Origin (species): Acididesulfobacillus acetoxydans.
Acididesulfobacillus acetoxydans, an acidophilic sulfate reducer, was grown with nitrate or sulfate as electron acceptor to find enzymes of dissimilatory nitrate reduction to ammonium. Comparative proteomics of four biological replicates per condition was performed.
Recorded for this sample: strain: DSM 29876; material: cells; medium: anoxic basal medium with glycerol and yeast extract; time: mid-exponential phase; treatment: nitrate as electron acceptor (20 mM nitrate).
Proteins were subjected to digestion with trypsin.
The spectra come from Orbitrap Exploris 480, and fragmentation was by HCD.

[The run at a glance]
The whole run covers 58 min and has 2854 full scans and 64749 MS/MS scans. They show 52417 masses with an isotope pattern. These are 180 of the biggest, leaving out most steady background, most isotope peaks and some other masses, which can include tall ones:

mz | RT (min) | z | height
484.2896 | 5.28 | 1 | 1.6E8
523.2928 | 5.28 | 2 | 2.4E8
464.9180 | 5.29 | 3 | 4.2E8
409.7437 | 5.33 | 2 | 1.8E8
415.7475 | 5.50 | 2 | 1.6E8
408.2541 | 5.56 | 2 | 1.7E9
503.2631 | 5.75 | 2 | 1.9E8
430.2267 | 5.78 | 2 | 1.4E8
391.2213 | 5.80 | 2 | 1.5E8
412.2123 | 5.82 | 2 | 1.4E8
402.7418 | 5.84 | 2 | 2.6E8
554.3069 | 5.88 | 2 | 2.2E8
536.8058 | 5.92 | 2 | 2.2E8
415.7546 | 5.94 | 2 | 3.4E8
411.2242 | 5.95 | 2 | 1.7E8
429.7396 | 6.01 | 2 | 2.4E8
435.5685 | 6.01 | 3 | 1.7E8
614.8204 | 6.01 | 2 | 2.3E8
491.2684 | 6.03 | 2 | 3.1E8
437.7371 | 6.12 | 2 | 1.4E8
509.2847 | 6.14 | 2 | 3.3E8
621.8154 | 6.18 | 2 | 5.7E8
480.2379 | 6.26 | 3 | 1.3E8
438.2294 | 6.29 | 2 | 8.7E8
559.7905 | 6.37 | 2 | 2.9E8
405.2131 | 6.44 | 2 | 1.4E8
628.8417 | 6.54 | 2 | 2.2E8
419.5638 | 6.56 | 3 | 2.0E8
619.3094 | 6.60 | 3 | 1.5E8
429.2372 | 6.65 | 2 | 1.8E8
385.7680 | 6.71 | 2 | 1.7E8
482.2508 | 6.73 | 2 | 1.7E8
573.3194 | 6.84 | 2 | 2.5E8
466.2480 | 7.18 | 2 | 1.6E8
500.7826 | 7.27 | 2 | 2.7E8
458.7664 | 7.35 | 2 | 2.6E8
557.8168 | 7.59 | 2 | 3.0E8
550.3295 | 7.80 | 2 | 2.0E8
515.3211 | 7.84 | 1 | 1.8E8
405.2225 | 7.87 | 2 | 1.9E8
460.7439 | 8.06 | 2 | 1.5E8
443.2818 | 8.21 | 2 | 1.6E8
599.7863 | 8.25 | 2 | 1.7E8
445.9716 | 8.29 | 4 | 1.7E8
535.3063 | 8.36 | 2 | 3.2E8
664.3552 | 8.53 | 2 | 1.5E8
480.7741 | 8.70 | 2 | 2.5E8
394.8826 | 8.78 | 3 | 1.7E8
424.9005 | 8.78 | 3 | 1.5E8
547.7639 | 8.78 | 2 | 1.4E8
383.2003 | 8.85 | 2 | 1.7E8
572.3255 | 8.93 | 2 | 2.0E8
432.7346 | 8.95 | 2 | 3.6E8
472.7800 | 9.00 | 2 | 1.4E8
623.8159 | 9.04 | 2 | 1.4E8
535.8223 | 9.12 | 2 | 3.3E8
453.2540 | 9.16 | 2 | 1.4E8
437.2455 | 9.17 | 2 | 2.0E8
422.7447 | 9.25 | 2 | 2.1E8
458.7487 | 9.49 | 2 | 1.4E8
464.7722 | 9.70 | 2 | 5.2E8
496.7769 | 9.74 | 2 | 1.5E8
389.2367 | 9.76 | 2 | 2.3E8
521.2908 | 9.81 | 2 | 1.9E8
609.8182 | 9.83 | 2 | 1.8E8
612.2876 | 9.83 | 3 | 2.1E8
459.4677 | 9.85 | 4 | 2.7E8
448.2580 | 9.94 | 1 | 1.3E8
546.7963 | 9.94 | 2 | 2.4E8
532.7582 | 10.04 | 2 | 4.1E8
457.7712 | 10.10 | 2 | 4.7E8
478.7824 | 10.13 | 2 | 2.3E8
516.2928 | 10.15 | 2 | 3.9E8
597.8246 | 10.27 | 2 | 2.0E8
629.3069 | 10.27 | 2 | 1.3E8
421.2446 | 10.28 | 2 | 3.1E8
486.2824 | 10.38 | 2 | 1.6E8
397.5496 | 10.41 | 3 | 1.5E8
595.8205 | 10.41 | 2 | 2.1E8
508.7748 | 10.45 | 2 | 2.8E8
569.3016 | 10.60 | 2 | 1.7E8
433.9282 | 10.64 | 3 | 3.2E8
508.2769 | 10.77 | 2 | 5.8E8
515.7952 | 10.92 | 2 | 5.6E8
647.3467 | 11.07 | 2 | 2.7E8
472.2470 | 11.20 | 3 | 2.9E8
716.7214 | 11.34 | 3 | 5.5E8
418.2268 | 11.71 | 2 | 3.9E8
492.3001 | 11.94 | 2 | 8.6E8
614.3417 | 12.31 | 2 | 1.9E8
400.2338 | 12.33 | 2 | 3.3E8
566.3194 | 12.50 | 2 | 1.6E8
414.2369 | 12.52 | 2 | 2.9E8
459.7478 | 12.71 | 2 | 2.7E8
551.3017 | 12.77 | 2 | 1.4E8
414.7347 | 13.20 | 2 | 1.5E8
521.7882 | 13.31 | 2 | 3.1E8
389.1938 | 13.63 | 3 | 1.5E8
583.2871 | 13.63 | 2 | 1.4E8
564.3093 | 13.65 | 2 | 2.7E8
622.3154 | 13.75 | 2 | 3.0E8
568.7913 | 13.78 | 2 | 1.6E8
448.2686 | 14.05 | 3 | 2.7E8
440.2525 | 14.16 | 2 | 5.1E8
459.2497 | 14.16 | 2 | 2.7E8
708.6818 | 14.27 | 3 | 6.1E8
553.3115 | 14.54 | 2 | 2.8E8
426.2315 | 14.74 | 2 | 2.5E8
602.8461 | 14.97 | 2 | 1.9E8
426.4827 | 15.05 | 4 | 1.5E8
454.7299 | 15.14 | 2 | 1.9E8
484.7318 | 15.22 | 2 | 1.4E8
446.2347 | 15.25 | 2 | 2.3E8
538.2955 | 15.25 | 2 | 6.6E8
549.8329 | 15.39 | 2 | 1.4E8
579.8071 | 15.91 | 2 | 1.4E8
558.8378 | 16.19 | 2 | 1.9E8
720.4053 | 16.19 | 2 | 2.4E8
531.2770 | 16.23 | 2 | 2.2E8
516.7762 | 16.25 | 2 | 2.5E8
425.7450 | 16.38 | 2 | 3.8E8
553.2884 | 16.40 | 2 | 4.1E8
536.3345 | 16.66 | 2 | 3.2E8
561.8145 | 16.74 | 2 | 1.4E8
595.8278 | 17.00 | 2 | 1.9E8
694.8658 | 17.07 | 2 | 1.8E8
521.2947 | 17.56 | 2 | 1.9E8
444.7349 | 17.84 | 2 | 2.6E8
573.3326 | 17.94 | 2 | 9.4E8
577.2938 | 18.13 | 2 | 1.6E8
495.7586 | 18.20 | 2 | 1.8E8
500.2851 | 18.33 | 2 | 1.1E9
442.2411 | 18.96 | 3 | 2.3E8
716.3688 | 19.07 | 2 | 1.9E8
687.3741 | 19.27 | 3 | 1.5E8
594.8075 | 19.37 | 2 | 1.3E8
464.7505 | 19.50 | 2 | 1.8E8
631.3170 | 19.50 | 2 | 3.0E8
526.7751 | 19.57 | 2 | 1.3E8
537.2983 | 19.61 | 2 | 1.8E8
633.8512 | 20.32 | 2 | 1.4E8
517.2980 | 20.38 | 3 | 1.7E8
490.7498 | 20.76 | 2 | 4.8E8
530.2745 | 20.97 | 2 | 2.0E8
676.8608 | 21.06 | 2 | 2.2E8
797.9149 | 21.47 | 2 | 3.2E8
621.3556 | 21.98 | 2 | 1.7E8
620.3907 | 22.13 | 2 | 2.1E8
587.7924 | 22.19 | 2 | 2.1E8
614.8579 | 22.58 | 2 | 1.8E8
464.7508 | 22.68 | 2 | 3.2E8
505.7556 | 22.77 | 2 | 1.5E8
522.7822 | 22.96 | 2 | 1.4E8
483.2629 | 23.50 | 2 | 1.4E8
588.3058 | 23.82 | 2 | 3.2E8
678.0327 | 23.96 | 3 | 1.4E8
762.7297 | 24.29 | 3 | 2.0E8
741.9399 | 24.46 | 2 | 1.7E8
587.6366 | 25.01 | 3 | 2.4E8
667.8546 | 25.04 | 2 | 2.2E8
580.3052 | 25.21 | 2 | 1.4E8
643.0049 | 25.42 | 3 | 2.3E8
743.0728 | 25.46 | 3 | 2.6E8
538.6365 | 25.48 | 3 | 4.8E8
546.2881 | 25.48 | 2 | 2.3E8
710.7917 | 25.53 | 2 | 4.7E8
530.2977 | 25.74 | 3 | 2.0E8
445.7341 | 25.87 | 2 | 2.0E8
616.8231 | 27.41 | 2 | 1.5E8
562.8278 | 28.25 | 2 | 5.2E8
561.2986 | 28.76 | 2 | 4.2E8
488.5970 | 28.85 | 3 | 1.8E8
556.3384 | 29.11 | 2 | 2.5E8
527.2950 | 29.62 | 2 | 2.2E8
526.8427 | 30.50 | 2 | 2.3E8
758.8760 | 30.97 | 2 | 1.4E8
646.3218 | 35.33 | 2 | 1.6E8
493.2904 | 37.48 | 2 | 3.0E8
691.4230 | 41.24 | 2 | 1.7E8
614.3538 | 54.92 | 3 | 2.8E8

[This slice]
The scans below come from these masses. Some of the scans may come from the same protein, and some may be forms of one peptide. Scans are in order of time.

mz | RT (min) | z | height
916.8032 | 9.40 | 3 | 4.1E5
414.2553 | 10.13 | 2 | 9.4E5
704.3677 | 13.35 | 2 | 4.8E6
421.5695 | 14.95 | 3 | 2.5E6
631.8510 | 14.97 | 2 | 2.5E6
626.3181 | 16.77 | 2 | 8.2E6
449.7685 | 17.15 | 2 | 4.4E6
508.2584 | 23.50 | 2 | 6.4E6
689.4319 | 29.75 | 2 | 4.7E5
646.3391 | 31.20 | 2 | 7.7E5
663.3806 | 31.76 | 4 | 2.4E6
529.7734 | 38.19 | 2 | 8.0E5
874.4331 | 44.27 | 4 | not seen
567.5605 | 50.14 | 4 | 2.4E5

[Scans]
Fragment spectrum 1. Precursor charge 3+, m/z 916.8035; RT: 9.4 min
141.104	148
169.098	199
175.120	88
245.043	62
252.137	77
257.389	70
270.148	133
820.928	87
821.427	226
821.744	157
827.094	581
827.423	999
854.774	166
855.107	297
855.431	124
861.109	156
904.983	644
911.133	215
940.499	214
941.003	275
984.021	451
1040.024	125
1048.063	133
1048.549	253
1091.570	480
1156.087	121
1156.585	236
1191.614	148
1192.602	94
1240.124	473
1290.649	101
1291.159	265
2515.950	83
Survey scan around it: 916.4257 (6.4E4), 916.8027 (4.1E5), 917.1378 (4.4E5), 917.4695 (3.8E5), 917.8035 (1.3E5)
Peak annotations: a2 at 141.10 | b2 at 169.10 | y1 at 175.12 | b3-H2O at 252.14 | b3 at 270.15 | y16²⁺ at 820.93 | y25³⁺ at 827.09 | y25³⁺ isotope at 827.42 | y18²⁺ at 904.98 | precursor-NH3³⁺ at 911.13 | y19²⁺ at 940.50 | y19²⁺ isotope at 941.00 | y20²⁺ at 984.02 | y21²⁺ at 1048.06 | y10-NH3 at 1048.55 | y22²⁺ at 1091.57 | y23²⁺ at 1156.09 | y23²⁺ isotope at 1156.59 | y24²⁺ at 1191.61 | y25²⁺ at 1240.12 | y26²⁺ at 1290.65 | y26²⁺ isotope at 1291.16
Ranking:
1. APTPAESQSAPAPAAAQHTPAPAARPER | fairly confident

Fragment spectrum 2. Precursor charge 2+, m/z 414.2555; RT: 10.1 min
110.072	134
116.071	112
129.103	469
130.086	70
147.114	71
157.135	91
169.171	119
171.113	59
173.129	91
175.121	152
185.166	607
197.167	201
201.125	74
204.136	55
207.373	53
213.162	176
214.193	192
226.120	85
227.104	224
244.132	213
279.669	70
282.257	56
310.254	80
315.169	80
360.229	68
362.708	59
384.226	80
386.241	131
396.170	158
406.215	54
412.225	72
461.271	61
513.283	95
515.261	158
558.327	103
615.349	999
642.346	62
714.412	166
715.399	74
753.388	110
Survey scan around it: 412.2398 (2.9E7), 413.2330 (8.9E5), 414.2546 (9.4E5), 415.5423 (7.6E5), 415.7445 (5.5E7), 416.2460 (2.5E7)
Peak annotations: y1-H2O at 129.10 | y1-NH3 at 130.09 | y1 at 147.11 | a2 at 185.17 | y2 at 204.14 | b2 at 213.16 | y6²⁺ at 279.67 | int(TGVG) at 315.17 | y4 at 360.23 | int(PTGVG) at 412.23 | y5 at 461.27 | y6 at 558.33 | y7 at 615.35 | y8 at 714.41
Ranking:
1. LVGPTGVGK | confident

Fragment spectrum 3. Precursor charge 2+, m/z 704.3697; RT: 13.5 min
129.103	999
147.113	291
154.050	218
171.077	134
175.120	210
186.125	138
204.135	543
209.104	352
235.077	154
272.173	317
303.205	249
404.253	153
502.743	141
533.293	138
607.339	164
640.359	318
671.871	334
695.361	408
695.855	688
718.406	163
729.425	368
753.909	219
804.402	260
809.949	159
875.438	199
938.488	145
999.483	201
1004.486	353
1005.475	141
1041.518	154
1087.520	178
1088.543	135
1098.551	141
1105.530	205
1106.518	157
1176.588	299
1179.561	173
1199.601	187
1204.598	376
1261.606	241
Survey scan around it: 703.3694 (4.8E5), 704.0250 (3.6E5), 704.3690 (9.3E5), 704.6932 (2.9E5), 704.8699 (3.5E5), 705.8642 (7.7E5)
Peak annotations: y1-H2O at 129.10 | y1 at 147.11 | y2-H2O at 186.13 | y2 at 204.14 | y3 at 303.21 | y4 at 404.25 | b9²⁺ at 502.74 | y5 at 533.29 | precursor-H2O²⁺ at 695.36 | precursor-NH3²⁺ at 695.86 | b7 at 804.40 | b8 at 875.44 | b9 at 1004.49 | b10-H2O at 1087.52 | b10 at 1105.53 | b11 at 1204.60 | b12 at 1261.61
Ranking:
1. RFTGENVAETVGK | confident

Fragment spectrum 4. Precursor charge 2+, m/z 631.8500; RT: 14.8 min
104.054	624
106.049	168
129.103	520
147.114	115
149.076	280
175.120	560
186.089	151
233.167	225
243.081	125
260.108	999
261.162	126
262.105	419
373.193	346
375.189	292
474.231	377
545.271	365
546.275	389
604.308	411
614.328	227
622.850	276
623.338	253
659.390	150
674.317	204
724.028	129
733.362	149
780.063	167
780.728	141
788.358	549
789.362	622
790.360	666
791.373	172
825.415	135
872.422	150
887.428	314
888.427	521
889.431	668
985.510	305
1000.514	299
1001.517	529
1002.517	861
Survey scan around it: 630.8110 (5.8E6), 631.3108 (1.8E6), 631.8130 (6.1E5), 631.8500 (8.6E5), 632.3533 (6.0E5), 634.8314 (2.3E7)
Peak annotations: y1 at 175.12 | a2 at 233.17 | b2 at 261.16 | y6 at 604.31 | precursor-H2O²⁺ at 622.85 | precursor-NH3²⁺ at 623.34 | b5 at 659.39 | y7 at 733.36 | y8-NH3 at 872.42 | y8 at 889.43 | y9-NH3 at 985.51 | y9 at 1002.52
Ranking:
1. FILREPGSSTR | confident
Another precursor seems to contribute: MQLVNEAPSDR, charge 2, m/z 630.31; its peaks: b2 at 260.11 | b3 at 373.19 | y4 at 474.23 | y5 at 545.27 | y6 at 674.32 | y7 at 788.36 | y8 at 887.43 | y9 at 1000.51

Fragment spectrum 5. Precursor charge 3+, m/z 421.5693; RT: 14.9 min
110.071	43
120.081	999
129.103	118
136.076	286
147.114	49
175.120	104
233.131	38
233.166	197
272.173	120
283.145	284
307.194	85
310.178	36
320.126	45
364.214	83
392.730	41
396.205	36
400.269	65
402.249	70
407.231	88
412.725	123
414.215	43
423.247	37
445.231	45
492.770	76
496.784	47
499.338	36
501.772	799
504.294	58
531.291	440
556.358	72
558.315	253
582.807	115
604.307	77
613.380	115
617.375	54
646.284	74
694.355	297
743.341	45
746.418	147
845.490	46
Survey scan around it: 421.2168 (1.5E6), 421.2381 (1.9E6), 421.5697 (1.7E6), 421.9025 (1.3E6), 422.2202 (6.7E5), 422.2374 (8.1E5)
Peak annotations: imm. F at 120.08 | y1 at 175.12 | a2 at 233.17 | y8²⁺ at 445.23 | y9-H2O²⁺ at 492.77 | y9²⁺ at 501.77 | y10²⁺ at 558.32 | y6 at 604.31
Ranking:
1. FILREPGSSTR | confident
Another precursor seems to contribute: VGDFVEIKNSR, charge 3, m/z 421.90; its peaks: y4 at 504.29 | y5 at 617.38 | y6 at 746.42 | y7 at 845.49

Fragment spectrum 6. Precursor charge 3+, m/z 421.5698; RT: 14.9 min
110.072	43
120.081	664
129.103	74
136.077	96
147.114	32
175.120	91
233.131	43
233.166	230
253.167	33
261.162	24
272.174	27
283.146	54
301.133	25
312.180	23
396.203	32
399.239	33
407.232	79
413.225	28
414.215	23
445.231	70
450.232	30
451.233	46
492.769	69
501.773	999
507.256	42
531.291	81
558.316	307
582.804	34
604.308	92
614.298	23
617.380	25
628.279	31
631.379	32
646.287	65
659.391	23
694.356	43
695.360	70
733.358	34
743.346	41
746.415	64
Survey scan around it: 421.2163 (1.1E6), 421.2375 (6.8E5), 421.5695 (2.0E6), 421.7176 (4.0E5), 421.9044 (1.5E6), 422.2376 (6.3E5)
The same precursor as scan 5 and at about the same time. Recurring here: that scan's y1, y6, y8²⁺, y9²⁺ and y10²⁺.
Peak annotations: imm. F at 120.08 | y1 at 175.12 | a2 at 233.17 | b2 at 261.16 | int(LRE) at 399.24 | y8²⁺ at 445.23 | y4 at 450.23 | y9-H2O²⁺ at 492.77 | y9²⁺ at 501.77 | y5 at 507.26 | y10²⁺ at 558.32 | y6 at 604.31 | b5 at 659.39 | y7 at 733.36
Ranking:
1. FILREPGSSTR | confident

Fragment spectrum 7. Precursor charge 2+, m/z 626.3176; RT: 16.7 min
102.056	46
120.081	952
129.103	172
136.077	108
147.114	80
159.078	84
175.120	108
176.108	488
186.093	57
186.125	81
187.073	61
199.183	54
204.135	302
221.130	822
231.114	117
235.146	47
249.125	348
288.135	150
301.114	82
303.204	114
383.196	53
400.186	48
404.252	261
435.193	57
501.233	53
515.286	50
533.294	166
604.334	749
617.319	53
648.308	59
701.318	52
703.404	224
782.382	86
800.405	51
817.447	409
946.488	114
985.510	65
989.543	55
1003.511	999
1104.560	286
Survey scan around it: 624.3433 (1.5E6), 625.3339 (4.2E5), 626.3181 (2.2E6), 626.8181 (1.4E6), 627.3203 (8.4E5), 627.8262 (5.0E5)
Compared with scan 3, this peptide measures about 156.10 Da lighter. Shared peaks include scan 3's y1, y2, y3, y4 and y5. Moved by the same mass: that scan's b7 to 648.31 (b6 here).
Peak annotations: imm. E at 102.06 | imm. F at 120.08 | y1-H2O at 129.10 | y1 at 147.11 | int(TG) at 159.08 | y2-H2O at 186.13 | int(GE) at 187.07 | y2 at 204.14 | a2 at 221.13 | b2-H2O at 231.11 | b2 at 249.13 | b3-H2O at 288.14 | int(GEN) at 301.11 | y3 at 303.20 | int(GENV) at 400.19 | y4 at 404.25 | b4 at 435.19 | y5-H2O at 515.29 | y5 at 533.29 | y6 at 604.33 | b6 at 648.31 | y7 at 703.40 | y8 at 817.45 | y9 at 946.49 | y10 at 1003.51 | y11 at 1104.56
Ranking:
1. FTGENVAETVGK | confident

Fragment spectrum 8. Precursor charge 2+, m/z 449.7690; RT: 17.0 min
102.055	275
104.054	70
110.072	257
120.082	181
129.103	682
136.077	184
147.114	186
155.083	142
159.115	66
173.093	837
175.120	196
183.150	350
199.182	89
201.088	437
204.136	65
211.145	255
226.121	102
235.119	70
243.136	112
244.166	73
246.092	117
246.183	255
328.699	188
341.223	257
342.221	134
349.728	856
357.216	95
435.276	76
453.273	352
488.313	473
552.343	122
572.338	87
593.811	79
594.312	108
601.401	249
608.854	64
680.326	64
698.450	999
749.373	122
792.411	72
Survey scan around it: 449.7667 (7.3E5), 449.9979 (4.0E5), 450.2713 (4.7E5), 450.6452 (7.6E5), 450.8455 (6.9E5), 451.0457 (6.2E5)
Peak annotations: imm. E at 102.06 | y1-H2O at 129.10 | y1 at 147.11 | a2 at 173.09 | int(PI-CO) at 183.15 | b2 at 201.09 | int(PI) at 211.15 | int(LE) at 243.14 | y2 at 246.18 | y6²⁺ at 349.73 | y3-H2O at 357.22 | int(EPIL) at 453.27 | y4 at 488.31 | int(PILEV) at 552.34 | y5 at 601.40 | y6 at 698.45
Ranking:
1. AEPILEVK | confident

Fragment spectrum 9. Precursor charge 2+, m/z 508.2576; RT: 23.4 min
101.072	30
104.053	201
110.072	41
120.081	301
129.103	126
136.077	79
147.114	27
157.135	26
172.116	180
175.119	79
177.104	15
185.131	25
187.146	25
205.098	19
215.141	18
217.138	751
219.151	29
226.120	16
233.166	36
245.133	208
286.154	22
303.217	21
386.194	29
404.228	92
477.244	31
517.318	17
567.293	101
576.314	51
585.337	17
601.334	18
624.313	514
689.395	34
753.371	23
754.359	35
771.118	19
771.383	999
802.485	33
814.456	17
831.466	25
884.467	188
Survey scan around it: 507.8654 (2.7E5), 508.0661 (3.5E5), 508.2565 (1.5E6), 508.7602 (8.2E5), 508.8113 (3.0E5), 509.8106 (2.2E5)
Peak annotations: imm. Q at 101.07 | imm. M at 104.05 | imm. F at 120.08 | imm. Y at 136.08 | y1 at 175.12 | int(FG-CO) at 177.10 | int(FG) at 205.10 | a2 at 217.14 | b2 at 245.13 | y2-NH3 at 286.15 | y6²⁺ at 386.19 | y3 at 404.23 | y4 at 567.29 | y5 at 624.31 | y6-H2O at 753.37 | y6-NH3 at 754.36 | y6 at 771.38 | y7 at 884.47
Ranking:
1. MLFGYTQR | confident
Another precursor seems to contribute: LTLLVTGGSR, charge 2, m/z 508.81; its peaks: b2 at 215.14 | y5 at 477.24 | y6 at 576.31 | y7 at 689.40 | y8 at 802.49

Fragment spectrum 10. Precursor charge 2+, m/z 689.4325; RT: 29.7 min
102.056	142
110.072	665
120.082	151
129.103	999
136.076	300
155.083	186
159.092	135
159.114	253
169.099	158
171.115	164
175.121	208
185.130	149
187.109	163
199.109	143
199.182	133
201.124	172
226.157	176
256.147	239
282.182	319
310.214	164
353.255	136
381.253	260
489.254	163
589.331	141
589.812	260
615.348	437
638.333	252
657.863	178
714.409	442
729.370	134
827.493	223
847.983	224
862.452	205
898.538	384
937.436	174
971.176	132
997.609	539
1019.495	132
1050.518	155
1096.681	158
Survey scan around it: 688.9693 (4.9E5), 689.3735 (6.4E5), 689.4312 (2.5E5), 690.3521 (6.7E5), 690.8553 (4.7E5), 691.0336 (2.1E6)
Peak annotations: y1-H2O at 129.10 | b2 at 169.10 | y2-NH3 at 187.11 | b3 at 282.18 | int(PLV) at 310.21 | a4 at 353.26 | b4 at 381.25 | y7 at 615.35 | y8 at 714.41 | y9 at 827.49 | y10 at 898.54 | y11 at 997.61 | y12 at 1096.68
Ranking:
1. APLVVALVGPTGVGK | confident

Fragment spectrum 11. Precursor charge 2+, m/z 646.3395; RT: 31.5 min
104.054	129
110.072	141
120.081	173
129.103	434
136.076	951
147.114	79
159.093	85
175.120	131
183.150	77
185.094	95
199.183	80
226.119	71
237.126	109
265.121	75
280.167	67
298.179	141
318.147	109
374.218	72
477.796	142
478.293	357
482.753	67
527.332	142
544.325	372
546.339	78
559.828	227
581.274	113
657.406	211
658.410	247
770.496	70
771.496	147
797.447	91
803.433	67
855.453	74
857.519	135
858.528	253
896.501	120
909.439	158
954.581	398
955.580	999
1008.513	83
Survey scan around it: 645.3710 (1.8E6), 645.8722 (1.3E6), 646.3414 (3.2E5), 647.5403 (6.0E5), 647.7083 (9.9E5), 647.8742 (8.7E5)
Peak annotations: imm. F at 120.08 | y1-H2O at 129.10 | imm. Y at 136.08 | y1 at 147.11 | a2 at 237.13 | b2 at 265.12
Ranking:
1. TYFYTEAGIVK | tentative

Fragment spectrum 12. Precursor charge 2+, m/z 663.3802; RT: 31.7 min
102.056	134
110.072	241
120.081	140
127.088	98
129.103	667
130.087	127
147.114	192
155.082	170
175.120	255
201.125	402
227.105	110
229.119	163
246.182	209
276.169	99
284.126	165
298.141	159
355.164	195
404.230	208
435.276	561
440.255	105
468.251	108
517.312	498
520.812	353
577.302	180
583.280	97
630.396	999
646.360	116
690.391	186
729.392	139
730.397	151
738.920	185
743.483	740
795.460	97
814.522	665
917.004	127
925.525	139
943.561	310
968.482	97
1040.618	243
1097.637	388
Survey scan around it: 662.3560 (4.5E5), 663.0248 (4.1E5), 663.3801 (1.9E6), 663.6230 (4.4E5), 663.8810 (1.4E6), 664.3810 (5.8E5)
Peak annotations: imm. E at 102.06 | int(GP-CO) at 127.09 | int(GP) at 155.08 | y1 at 175.12 | a2 at 201.13 | int(PE) at 227.11 | b2 at 229.12 | y2 at 276.17 | int(GPE) at 284.13 | int(PEA) at 298.14 | int(GPEA) at 355.16 | y3 at 404.23 | y4 at 517.31 | y9²⁺ at 520.81 | b6 at 583.28 | y5 at 630.40 | y6 at 743.48 | y7 at 814.52 | y8 at 943.56 | y9 at 1040.62 | y10 at 1097.64
Ranking:
1. DLGPEAIILQTR | confident

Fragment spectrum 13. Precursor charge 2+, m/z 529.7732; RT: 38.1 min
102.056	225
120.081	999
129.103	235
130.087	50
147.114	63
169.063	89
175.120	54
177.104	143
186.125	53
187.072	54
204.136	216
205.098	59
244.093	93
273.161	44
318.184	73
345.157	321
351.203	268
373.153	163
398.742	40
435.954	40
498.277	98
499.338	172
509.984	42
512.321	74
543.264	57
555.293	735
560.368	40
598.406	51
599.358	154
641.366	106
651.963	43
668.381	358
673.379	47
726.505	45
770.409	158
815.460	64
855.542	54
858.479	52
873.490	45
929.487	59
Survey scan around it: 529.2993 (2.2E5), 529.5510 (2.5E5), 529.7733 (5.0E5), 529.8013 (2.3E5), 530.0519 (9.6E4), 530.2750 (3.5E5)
Peak annotations: a1 at 102.06 | imm. F at 120.08 | y1-H2O at 129.10 | y1-NH3 at 130.09 | y1 at 147.11 | b2-H2O at 169.06 | int(GF-CO) at 177.10 | y2-H2O at 186.13 | b2 at 187.07 | y2 at 204.14 | int(GF) at 205.10 | b3 at 244.09 | int(GFL) at 318.18 | y3 at 351.20 | b4-H2O at 373.15 | y4 at 498.28 | b6-H2O at 543.26 | y5 at 555.29 | y6 at 668.38 | y7 at 815.46 | y9 at 929.49
Ranking:
1. EGGFLGFFGK | confident
Another precursor seems to contribute: LRLEEEFGGEVEKVPVKR, charge 4, m/z 529.30; its peaks: y1 at 175.12 | y4 at 499.34 | b4 at 512.32 | y5 at 598.41 | b5 at 641.37 | y6 at 726.51 | b6 at 770.41 | y7 at 855.54

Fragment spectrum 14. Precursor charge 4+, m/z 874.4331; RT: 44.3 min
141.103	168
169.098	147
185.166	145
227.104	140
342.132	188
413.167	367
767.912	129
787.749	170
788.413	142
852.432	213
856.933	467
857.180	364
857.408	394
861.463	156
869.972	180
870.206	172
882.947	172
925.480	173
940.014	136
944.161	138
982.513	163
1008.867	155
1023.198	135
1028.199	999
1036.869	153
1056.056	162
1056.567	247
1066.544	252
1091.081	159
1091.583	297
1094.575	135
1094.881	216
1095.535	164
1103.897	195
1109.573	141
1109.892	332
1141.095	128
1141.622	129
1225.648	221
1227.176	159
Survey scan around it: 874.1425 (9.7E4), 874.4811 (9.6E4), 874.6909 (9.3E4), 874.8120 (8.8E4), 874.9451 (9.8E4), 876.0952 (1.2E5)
Peak annotations: a2 at 141.10 | b2 at 169.10 | int(PED) at 342.13 | b4 at 413.17 | y13²⁺ at 767.91 | b18-H2O²⁺ at 856.93 | b18-NH3²⁺ at 857.41 | y15²⁺ at 882.95 | y29³⁺ at 1028.20 | y30³⁺ at 1066.54 | y31³⁺ at 1109.57 | y22²⁺ at 1225.65
Ranking:
1. APEDPGVGNAHTDVSAVLTELRQTQTLVSDMSR | tentative

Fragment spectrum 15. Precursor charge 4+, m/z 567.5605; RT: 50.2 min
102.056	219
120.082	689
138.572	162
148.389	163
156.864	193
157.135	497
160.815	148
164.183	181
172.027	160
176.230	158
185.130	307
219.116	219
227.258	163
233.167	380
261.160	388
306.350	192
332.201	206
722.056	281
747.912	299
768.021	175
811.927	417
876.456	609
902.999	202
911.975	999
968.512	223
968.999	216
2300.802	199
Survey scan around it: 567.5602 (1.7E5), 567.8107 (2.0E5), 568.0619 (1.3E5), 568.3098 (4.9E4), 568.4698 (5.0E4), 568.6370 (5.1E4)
Peak annotations: imm. E at 102.06 | imm. F at 120.08 | int(AL-CO) at 157.14 | int(AL) at 185.13 | int(FA) at 219.12 | a2 at 233.17 | b2 at 261.16 | b3 at 332.20 | y14²⁺ at 811.93 | y15²⁺ at 876.46 | y16²⁺ at 911.98 | y17²⁺ at 968.51
Ranking:
1. IFALAEEAERALEELQGLHK | fairly confident

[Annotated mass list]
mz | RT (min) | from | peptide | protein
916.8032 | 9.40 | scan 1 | APTPAESQSAPAPAAAQHTPAPAARPER | Flagellar biosynthesis protein FlhF (A0A8S0WHW0)
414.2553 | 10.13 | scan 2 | LVGPTGVGK | Flagellar biosynthesis protein FlhF (A0A8S0WHW0)
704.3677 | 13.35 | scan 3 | RFTGENVAETVGK | Flagellar biosynthesis protein FlhF (A0A8S0WHW0)
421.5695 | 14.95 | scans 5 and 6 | FILREPGSSTR | HTH-type transcriptional activator CmpR (A0A8S0WQX9)
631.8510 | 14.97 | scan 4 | FILREPGSSTR | HTH-type transcriptional activator CmpR (A0A8S0WQX9)
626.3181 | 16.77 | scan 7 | FTGENVAETVGK | Flagellar biosynthesis protein FlhF (A0A8S0WHW0)
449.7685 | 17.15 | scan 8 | AEPILEVK | ABC transporter (A0A8S0VXQ4)
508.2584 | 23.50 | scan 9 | MLFGYTQR | HTH-type transcriptional activator CmpR (A0A8S0WQX9)
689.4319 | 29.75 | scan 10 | APLVVALVGPTGVGK | Flagellar biosynthesis protein FlhF (A0A8S0WHW0)
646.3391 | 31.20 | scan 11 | TYFYTEAGIVK (uncertain) | ABC transporter (A0A8S0VXQ4), if the peptide is right
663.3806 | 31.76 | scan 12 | DLGPEAIILQTR | Flagellar biosynthesis protein FlhF (A0A8S0WHW0)
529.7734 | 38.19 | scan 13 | EGGFLGFFGK | Flagellar biosynthesis protein FlhF (A0A8S0WHW0)
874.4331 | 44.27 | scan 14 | APEDPGVGNAHTDVSAVLTELRQTQTLVSDMSR (uncertain) | Flagellar biosynthesis protein FlhF (A0A8S0WHW0), if the peptide is right
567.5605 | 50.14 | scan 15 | IFALAEEAERALEELQGLHK | HTH-type transcriptional activator CmpR (A0A8S0WQX9)

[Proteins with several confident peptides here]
- Scans 1, 2, 3, 7, 10, 12 and 13: 7 peptides of Flagellar biosynthesis protein FlhF (DEACI_0254, A0A8S0WHW0). These scans cover residues 5-17, 21-32, 36-45, 94-121 and 233-247 of its 430 residues. Scan 14 may belong here too.
- Scans 4, 5, 6, 9 and 15: 3 peptides of HTH-type transcriptional activator CmpR (DEACI_0236, A0A8S0WQX9). These scans cover residues 63-90 and 191-201 of its 316 residues.